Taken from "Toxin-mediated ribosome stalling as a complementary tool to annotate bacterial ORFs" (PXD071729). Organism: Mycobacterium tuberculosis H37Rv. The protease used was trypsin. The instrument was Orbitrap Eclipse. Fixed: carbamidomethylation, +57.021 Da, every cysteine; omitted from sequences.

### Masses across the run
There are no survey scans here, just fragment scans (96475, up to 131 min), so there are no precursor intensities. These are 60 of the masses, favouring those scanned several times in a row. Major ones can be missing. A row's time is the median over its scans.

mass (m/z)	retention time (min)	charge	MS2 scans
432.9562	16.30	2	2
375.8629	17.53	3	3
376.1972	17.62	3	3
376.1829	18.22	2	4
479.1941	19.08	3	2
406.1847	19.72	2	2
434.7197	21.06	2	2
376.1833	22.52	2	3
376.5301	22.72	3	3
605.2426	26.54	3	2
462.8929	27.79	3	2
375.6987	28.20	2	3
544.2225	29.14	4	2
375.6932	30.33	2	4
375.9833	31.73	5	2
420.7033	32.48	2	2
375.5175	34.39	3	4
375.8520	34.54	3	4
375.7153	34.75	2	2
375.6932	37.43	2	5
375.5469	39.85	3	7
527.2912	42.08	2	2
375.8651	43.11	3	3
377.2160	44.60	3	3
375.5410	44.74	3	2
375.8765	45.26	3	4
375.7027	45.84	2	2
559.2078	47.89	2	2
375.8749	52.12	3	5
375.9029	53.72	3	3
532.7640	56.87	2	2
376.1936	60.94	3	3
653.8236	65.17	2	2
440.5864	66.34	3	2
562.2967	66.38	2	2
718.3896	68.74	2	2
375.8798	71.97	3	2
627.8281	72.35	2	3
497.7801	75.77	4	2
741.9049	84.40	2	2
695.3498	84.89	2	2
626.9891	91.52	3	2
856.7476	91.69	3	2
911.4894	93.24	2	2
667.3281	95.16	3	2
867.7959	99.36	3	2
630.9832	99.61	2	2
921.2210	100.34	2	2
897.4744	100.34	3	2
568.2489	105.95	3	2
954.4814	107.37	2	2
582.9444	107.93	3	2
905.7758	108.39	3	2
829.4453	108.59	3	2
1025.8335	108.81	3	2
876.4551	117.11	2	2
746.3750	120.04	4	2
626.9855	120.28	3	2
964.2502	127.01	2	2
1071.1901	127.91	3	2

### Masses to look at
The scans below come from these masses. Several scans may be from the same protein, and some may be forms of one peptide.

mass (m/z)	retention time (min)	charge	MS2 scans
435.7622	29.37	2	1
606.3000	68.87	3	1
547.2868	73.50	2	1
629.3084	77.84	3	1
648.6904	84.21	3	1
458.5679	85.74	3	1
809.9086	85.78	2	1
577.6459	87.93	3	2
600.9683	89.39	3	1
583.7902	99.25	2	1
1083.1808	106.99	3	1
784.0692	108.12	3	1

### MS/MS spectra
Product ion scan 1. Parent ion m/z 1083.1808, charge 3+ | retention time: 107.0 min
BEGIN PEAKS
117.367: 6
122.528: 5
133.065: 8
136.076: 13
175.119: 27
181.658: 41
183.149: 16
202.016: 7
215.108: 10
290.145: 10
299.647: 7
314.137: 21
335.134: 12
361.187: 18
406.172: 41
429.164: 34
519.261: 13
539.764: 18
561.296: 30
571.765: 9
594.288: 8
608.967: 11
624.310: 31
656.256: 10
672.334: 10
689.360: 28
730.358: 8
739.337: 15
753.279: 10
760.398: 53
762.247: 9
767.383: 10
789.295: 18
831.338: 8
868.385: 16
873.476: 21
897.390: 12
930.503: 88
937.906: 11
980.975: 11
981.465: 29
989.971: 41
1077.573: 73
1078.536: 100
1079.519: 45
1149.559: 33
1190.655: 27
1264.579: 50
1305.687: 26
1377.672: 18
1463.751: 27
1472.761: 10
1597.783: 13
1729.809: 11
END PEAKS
Annotated peaks: no assignments
Sequences that fit: unknown
A peptide near this m/z would explain some peaks: ADPTDDSGTDLFGLAQSLADR (2+), giving 175.119 is y1, 290.145 is y2, 561.296 is y5, 689.360 is y6, 760.398 is y7, 873.476 is y8, 930.503 is y9, 1077.573 is y10, 1190.655 is y11, 1305.687 is y12, 1463.751 is y14

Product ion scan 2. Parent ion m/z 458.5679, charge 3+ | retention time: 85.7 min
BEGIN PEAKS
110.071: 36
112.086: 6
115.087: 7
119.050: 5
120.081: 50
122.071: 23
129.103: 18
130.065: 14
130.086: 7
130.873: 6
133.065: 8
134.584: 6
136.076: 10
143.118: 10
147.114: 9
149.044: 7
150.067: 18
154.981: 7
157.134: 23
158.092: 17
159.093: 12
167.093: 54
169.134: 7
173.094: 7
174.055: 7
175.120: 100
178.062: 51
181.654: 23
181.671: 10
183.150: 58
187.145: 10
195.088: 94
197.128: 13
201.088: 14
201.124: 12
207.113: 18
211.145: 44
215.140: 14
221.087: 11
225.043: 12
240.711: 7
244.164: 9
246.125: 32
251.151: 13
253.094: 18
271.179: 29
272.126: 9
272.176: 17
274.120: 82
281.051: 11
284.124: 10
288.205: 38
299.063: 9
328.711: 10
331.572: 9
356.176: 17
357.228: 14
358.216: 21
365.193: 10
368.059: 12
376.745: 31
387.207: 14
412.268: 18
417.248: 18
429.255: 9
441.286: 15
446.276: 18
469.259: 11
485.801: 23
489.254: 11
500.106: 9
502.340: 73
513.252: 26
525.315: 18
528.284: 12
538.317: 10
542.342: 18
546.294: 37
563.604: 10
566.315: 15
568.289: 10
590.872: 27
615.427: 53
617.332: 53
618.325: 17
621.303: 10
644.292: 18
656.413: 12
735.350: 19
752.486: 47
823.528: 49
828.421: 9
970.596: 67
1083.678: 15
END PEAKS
Annotated peaks: 175.120 is y1, 288.205 is y2, 417.248 is y3, 546.294 is y4, 617.332 is y5, 513.252 is b4, 644.292 is b5, 828.421 is b7, 158.092 is y1-NH3, 271.179 is y2-NH3, 528.284 is y4-H2O, 110.071 is Imm-H, 120.081 is Imm-F
Sequences that fit:
1) FLHDMLAEELR, probability 99%
From: Protein RecA (recA, P9WHJ3)
Probably mixed in: GHPLFAHITLLR (3+), giving 195.088 is b2, 502.340 is y4, 615.427 is y5, 752.486 is y6, 823.528 is y7, 970.596 is y8, 1083.678 is y9

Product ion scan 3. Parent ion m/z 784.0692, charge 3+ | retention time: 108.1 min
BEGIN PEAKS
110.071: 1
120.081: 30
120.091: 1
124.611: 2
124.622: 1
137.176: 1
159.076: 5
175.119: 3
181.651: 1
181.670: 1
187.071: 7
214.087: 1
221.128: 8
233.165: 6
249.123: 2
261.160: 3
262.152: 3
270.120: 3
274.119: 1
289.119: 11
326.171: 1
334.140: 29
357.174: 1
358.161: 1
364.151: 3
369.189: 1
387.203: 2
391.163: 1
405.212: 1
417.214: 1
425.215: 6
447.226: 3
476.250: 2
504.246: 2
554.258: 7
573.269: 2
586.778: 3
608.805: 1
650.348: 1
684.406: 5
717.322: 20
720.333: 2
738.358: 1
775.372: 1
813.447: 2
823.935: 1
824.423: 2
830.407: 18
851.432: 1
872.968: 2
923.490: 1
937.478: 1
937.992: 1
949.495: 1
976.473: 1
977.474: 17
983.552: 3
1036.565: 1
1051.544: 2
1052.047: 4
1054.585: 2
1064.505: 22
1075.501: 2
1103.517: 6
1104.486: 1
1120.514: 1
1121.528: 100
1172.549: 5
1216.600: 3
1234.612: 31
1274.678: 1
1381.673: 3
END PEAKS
Annotated peaks: 270.120 is y2, 369.189 is y3, 824.423 is y8, 923.490 is y9, 1036.565 is y10, 1274.678 is y12, 872.968 is y16^2+, 937.478 is y17^2+, 1051.544 is y19^2+, 249.123 is b2, 364.151 is b3, 221.128 is a2, 110.071 is Imm-H, 120.081 is Imm-F, 1052.047 is y19^2+ 13C
Sequences that fit:
1) TFDLEVEELHTLVAEGVVVHN, probability 90%
From: Protein RecA (recA, P9WHJ3)

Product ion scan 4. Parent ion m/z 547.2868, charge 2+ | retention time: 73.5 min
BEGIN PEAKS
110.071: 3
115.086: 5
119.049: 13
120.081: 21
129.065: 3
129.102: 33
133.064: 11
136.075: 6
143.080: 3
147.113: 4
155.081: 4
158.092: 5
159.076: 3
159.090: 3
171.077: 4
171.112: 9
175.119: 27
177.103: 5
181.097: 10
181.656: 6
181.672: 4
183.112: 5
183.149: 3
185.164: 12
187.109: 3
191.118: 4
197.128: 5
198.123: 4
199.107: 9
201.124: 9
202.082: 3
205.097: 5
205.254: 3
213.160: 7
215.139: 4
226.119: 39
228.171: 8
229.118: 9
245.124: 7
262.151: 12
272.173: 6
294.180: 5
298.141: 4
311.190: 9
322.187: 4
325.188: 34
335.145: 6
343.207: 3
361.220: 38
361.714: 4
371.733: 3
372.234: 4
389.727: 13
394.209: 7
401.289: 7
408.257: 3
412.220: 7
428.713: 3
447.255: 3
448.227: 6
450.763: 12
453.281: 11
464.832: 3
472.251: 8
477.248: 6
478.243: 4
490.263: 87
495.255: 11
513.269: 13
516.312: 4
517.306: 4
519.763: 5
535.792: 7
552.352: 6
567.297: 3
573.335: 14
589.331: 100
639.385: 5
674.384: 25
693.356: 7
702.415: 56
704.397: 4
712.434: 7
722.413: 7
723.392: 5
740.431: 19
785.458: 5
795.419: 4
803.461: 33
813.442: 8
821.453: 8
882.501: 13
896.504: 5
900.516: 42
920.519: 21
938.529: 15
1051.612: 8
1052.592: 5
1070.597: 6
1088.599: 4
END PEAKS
Annotated peaks: 175.119 is y1, 401.289 is y3, 516.312 is y4, 573.335 is y5, 674.384 is y6, 821.453 is y7, 159.076 is b2, 158.092 is y1-NH3, 245.124 is a3, 120.081 is Imm-F
Sequences that fit:
1) ASNFTGDLLR, probability 90%
From: Uncharacterized protein (A4S10_03324, A0A066S6G2)
Probably mixed in: KVPQVSTPTLVEVSR (3+), giving 228.171 is b2, 262.151 is y2, 361.220 is y3, 453.281 is b4, 490.263 is y4, 552.352 is b5, 589.331 is y5, 639.385 is b6, 702.415 is y6, 740.431 is b7, 803.461 is y7, 900.516 is y8, 938.529 is b9, 1051.612 is b10, 1088.599 is y10

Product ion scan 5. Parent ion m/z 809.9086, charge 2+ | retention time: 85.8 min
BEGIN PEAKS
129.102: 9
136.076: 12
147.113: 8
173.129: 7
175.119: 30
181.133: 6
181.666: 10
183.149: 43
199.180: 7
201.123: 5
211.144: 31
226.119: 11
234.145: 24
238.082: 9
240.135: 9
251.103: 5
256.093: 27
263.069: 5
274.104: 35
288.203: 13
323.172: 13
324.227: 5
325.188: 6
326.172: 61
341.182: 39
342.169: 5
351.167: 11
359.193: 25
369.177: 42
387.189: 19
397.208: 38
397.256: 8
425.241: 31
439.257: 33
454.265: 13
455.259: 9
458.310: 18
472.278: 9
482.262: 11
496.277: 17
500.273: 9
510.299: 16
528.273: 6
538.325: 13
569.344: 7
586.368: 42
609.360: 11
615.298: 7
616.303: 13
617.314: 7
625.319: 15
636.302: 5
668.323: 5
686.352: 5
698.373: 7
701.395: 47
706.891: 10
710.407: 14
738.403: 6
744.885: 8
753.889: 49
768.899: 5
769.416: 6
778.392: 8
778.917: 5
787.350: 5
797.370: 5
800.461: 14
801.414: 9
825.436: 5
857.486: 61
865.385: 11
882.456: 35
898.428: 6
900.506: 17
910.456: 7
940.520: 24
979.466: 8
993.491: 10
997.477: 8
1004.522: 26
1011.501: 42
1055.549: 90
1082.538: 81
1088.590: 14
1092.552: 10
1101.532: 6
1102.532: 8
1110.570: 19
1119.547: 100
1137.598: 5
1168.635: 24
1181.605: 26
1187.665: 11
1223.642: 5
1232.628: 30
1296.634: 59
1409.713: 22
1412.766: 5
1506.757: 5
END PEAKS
Annotated peaks: 175.119 is y1, 288.203 is y2, 458.310 is y4, 586.368 is y5, 701.395 is y6, 800.461 is y7, 857.486 is y8, 1004.522 is y9, 1119.547 is y10, 1232.628 is y11, 274.104 is b3, 387.189 is b4, 500.273 is b5, 615.298 is b6, 569.344 is y5-NH3, 940.520 is y9-CH4SO, 1055.549 is y10-CH4SO, 1101.532 is y10-H2O, 1102.532 is y10-NH3, 1168.635 is y11-CH4SO, 256.093 is b3-H2O, 369.177 is b4-H2O, 482.262 is b5-H2O, 359.193 is a4, 472.278 is a5
Sequences that fit:
1) EGSLIDM(ox)GVDQGLIR, probability 99%
From: Protein RecA (recA, P9WHJ3)

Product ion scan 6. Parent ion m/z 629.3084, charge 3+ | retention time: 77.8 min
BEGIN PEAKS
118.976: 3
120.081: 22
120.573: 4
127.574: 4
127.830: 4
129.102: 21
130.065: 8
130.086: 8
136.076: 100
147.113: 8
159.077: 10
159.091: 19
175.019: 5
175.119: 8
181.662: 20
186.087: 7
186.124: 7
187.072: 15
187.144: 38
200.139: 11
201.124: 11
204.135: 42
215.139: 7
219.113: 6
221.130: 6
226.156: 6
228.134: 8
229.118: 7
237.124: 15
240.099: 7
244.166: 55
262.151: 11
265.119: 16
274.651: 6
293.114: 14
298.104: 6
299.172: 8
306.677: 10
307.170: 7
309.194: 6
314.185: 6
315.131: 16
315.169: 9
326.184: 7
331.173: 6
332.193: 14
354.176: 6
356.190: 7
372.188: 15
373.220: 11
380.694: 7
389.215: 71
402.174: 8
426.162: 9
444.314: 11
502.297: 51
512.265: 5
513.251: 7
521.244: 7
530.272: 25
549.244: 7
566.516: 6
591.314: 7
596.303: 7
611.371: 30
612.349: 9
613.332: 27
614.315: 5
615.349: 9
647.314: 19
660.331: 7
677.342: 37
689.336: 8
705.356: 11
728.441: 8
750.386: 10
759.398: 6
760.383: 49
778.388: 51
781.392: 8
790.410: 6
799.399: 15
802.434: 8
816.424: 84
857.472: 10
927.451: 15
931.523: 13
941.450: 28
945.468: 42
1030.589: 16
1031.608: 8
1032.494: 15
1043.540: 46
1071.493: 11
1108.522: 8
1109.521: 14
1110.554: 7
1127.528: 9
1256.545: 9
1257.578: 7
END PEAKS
Annotated peaks: 147.113 is y1, 204.135 is y2, 332.193 is y3, 389.215 is y4, 502.297 is y5, 759.398 is y7, 816.424 is y8, 945.468 is y9, 1108.522 is y10, 530.272 is b5, 677.342 is b6, 778.388 is b7, 941.450 is b8, 1127.528 is b10, 129.102 is y1-H2O, 130.086 is y1-NH3, 186.124 is y2-H2O, 314.185 is y3-H2O, 315.169 is y3-NH3, 372.188 is y4-NH3, 613.332 is y6-NH3, 307.170 is y6-NH3^2+, 799.399 is y8-NH3, 927.451 is y9-H2O, 326.184 is b4-H2O, 512.265 is b5-H2O, 513.251 is b5-NH3, 760.383 is b7-H2O, 380.694 is b7-H2O^2+, 159.077 is internal EG-CO, 186.087 is internal GQ, 187.072 is internal EG, 237.124 is internal TY-CO, 265.119 is internal TY, 293.114 is internal YE, 299.172 is internal QLG, 315.131 is internal GEQ, 356.190 is internal LGQG, 402.174 is internal SGAW, 120.081 is Imm-F, 136.076 is Imm-Y, 159.091 is Imm-W
Sequences that fit:
1) KSGAWFTYEGEQLGQGK, probability 99%
From: Protein RecA (recA, P9WHJ3)

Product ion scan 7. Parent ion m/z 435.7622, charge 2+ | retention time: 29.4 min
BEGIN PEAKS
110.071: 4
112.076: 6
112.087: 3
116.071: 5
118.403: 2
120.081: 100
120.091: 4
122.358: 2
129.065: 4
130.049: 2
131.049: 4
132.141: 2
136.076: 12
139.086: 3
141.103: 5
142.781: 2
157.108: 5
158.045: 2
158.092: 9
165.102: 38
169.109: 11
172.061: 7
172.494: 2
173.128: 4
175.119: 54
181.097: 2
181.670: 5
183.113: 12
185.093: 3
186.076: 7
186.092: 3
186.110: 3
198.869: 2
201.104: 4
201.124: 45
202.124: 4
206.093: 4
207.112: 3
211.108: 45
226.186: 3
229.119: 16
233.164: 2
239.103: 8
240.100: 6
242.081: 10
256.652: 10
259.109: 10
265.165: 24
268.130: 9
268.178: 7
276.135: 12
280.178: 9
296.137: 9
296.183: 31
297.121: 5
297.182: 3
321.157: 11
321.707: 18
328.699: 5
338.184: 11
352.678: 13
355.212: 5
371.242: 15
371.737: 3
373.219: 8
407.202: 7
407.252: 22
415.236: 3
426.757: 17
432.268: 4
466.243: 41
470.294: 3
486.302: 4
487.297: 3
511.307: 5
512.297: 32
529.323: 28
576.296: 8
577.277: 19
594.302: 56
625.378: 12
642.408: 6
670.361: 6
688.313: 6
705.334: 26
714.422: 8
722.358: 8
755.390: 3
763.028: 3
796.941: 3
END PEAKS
Annotated peaks: 175.119 is y1, 432.268 is y3, 529.323 is y4, 265.165 is y4^2+, 642.408 is y5, 321.707 is y5^2+, 371.242 is y6^2+, 229.119 is b2, 157.108 is y1-H2O, 158.092 is y1-NH3, 511.307 is y4-H2O, 512.297 is y4-NH3, 256.652 is y4-NH3^2+, 625.378 is y5-NH3, 211.108 is b2-H2O, 201.124 is a2, 426.757 is precursor-H2O^2+, 355.212 is internal PTR, 112.087 is Imm-R-NH3, 202.124 is a2 13C
Sequences that fit:
1) EVLPTRR, probability 98%
From: Protein RecA (recA, P9WHJ3)

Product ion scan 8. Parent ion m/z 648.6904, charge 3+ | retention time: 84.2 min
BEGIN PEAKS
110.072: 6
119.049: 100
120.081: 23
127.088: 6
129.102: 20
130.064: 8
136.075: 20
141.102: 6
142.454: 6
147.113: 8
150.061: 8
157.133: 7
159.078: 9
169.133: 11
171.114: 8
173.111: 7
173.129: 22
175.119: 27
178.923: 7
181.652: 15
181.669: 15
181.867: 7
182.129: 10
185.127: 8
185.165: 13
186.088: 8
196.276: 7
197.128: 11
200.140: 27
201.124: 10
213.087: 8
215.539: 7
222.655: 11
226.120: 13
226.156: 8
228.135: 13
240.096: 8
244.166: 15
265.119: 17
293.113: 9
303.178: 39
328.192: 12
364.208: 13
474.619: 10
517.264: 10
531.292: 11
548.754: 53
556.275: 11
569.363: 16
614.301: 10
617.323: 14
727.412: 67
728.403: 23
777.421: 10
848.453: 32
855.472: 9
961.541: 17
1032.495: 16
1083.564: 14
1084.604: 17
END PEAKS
Annotated peaks: 175.119 is y1, 303.178 is y2, 531.292 is y4, 727.412 is y6, 364.208 is y6^2+, 855.472 is y7, 200.140 is b2, 777.421 is b7, 848.453 is b8, 961.541 is b9, 182.129 is b2-H2O, 141.102 is b3-H2O^2+, 136.075 is Imm-Y
Sequences that fit:
1) KAVSYLDAIQQPVIDQR, probability 99%
From: Mce-family protein Mce1B (mce1B, O07414)

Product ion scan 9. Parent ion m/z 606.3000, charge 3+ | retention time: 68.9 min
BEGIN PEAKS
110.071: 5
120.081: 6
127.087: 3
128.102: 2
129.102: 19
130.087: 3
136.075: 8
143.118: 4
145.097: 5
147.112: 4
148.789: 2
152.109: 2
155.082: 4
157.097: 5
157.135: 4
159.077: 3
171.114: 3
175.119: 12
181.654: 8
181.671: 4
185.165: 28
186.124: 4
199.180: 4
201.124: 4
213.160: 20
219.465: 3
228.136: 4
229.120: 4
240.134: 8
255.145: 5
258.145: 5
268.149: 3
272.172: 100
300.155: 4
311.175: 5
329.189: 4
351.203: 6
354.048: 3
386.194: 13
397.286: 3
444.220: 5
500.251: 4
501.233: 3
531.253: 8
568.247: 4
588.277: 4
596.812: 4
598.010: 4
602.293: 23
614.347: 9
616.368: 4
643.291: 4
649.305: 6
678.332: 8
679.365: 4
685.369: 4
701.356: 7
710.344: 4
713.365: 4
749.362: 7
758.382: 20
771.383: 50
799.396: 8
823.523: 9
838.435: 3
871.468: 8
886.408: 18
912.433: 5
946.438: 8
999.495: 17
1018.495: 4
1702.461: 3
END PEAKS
Annotated peaks: 175.119 is y1, 272.172 is y2, 444.220 is y4, 531.253 is y5, 602.293 is y6, 701.356 is y7, 758.382 is y8, 871.468 is y9, 1018.495 is y10, 157.097 is b2, 258.145 is b3, 799.396 is b9, 946.438 is b10, 255.145 is y2-NH3, 501.233 is y10-NH3^2+, 771.383 is y16-H2O^2+, 240.134 is b3-H2O, 311.175 is b4-H2O, 710.344 is b8-H2O, 129.102 is a2, 143.118 is internal IG-CO, 159.077 is internal AS, 171.114 is internal IG, 201.124 is internal VT, 228.136 is internal GVA
Sequences that fit:
1) GVTAQEAAAM(ox)IGVASGDPR, probability 99%
From: Protein RecA (recA, P9WHJ3)

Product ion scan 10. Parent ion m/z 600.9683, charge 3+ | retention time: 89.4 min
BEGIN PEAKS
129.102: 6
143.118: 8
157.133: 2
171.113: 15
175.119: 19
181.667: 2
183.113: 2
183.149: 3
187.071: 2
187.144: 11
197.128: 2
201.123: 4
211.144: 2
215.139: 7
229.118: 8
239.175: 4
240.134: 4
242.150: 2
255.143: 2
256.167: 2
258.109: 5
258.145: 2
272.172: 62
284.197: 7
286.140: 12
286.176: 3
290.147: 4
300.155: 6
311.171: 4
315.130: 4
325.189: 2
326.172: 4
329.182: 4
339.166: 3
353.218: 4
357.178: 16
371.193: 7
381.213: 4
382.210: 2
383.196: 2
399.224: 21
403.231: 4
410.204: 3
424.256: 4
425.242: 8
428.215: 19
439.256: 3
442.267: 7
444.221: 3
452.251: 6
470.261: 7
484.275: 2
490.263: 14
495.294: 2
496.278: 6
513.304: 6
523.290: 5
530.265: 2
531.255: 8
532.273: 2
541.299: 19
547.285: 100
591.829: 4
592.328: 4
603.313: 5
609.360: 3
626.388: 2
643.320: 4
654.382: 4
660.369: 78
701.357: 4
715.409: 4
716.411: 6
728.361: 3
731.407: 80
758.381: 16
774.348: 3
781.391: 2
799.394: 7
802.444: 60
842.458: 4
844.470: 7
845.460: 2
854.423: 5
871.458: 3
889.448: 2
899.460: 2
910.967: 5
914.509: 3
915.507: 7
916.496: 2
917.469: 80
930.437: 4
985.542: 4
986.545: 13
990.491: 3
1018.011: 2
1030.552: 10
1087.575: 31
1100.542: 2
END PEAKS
Relative to scan 9, this peptide measures about 16.00 Da lighter. The peaks in common include that scan's b9, y1, y2, y4, y5, y7, y8 and y9. Shifted by that mass: that scan's b10 to 930.437.
Annotated peaks: 175.119 is y1, 272.172 is y2, 444.221 is y4, 531.255 is y5, 701.357 is y7, 758.381 is y8, 871.458 is y9, 258.145 is b3, 329.182 is b4, 728.361 is b8, 799.394 is b9, 930.437 is b10, 1100.542 is b12, 255.143 is y2-NH3, 240.134 is b3-H2O, 311.171 is b4-H2O, 781.391 is b9-H2O, 129.102 is a2
Sequences that fit:
1) GVTAQEAAAMIGVASGDPR, probability 99%
From: Protein RecA (recA, P9WHJ3)
Probably mixed in: LGLDAALGSIDR (2+), giving 171.113 is b2, 284.197 is b3, 290.147 is y2, 399.224 is b4, 403.231 is y3, 470.261 is b5, 490.263 is y4, 541.299 is b6, 547.285 is y5, 654.382 is b7, 660.369 is y6, 731.407 is y7, 802.444 is y8, 917.469 is y9, 1030.552 is y10, 1087.575 is y11

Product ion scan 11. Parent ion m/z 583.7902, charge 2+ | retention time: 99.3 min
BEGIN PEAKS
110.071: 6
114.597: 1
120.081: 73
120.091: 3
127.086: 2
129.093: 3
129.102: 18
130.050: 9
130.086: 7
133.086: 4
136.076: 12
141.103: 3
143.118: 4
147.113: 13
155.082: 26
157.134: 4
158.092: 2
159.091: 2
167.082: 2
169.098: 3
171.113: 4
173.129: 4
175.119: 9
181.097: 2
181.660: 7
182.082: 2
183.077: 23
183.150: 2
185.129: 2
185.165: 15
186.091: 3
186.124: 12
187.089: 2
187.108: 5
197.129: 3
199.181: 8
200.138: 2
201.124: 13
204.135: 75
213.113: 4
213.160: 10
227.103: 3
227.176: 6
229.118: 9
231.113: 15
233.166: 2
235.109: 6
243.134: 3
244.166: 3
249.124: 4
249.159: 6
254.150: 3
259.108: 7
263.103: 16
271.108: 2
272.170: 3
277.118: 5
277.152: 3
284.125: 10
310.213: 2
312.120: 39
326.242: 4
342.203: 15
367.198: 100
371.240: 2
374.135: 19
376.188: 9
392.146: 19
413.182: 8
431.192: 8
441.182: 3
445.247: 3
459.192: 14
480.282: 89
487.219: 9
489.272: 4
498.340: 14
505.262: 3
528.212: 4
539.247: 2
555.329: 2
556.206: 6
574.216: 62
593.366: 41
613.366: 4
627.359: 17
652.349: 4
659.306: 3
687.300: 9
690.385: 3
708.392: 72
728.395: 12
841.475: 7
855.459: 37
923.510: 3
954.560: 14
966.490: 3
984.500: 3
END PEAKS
Annotated peaks: 147.113 is y1, 204.135 is y2, 367.198 is y3, 480.282 is y4, 593.366 is y5, 708.392 is y6, 855.459 is y7, 984.500 is y8, 183.077 is b2, 312.120 is b3, 459.192 is b4, 574.216 is b5, 687.300 is b6, 129.102 is y1-H2O, 130.086 is y1-NH3, 186.124 is y2-H2O, 187.108 is y2-NH3, 690.385 is y6-H2O, 966.490 is y8-H2O, 441.182 is b4-H2O, 556.206 is b5-H2O, 155.082 is a2, 284.125 is a3, 431.192 is a4, 659.306 is a6, 199.181 is internal IL-CO, 201.124 is internal DI-CO, 227.176 is internal IL, 229.118 is internal DI, 235.109 is internal FD-CO, 249.124 is internal EF-CO, 249.159 is internal LY-CO, 259.108 is internal EF-H2O, 263.103 is internal FD, 277.118 is internal EF, 277.152 is internal LY, 342.203 is internal DIL, 374.135 is internal EFD-H2O, 376.188 is internal FDI, 392.146 is internal EFD, 489.272 is internal FDIL, 505.262 is internal DILY, 120.081 is Imm-F, 136.076 is Imm-Y
Sequences that fit:
1) (pyro)-QAEFDILYGK, probability 99%
From: Protein RecA (recA, P9WHJ3)

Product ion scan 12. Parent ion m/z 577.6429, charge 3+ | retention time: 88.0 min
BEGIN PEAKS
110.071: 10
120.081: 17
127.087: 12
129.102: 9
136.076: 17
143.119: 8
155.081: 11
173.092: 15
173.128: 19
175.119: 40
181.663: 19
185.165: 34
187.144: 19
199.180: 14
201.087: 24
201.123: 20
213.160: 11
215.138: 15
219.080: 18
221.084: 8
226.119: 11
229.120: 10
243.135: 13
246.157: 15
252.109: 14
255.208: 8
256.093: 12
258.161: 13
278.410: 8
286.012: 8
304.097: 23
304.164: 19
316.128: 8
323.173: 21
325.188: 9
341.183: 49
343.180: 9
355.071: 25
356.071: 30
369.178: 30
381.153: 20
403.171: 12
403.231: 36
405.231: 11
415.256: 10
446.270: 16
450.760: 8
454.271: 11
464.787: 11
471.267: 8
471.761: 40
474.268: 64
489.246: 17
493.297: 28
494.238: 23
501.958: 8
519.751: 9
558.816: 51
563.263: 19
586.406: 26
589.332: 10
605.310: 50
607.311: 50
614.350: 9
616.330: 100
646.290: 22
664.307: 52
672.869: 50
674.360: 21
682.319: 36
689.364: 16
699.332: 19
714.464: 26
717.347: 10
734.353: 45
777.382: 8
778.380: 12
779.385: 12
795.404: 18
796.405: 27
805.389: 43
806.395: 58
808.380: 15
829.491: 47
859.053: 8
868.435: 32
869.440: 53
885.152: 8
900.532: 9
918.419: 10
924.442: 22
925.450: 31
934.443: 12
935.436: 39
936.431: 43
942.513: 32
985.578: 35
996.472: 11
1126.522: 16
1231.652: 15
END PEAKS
Annotated peaks: 586.406 is y5, 714.464 is y6, 829.491 is y7, 415.256 is y7^2+, 464.787 is y8^2+, 985.578 is y9, 493.297 is y9^2+, 558.816 is y10^2+, 1231.652 is y11, 616.330 is y11^2+, 672.869 is y12^2+, 129.102 is y1-H2O, 256.093 is b3-H2O, 369.178 is b4-H2O, 304.097 is internal DMG
Sequences that fit:
1) EGSLIDMGVDQGLIRK, probability 99%
From: Protein RecA (recA, P9WHJ3)
Probably mixed in: HNELSTLEAEMAVER (3+), giving 175.119 is y1, 252.109 is b2, 304.164 is y2, 381.153 is b3, 403.231 is y3, 474.268 is y4, 494.238 is b4, 605.310 is y5, 682.319 is b6, 734.353 is y6, 795.404 is b7, 805.389 is y7, 924.442 is b8

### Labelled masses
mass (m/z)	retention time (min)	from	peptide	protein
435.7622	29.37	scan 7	EVLPTRR	recA
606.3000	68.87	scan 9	GVTAQEAAAM(ox)IGVASGDPR	recA
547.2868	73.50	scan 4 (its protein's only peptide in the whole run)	ASNFTGDLLR	Uncharacterized protein (A0A066S6G2) (rests on one peptide)
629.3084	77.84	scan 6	KSGAWFTYEGEQLGQGK	recA
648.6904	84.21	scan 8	KAVSYLDAIQQPVIDQR	mce1B
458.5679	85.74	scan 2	FLHDMLAEELR	recA
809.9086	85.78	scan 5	EGSLIDM(ox)GVDQGLIR	recA
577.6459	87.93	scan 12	EGSLIDMGVDQGLIRK	recA
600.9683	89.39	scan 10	GVTAQEAAAMIGVASGDPR	recA
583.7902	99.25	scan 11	(pyro)-QAEFDILYGK	recA
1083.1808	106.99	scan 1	no label	-
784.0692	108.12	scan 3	TFDLEVEELHTLVAEGVVVHN	recA

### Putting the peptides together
- Scans 2, 3, 5, 6, 7, 9, 10, 11 and 12: 8 peptides of Protein RecA (recA, P9WHJ3). These scans cover residues 600-618, 646-656, 662-668, 671-691, 698-707 and 712-743 of its 790 residues.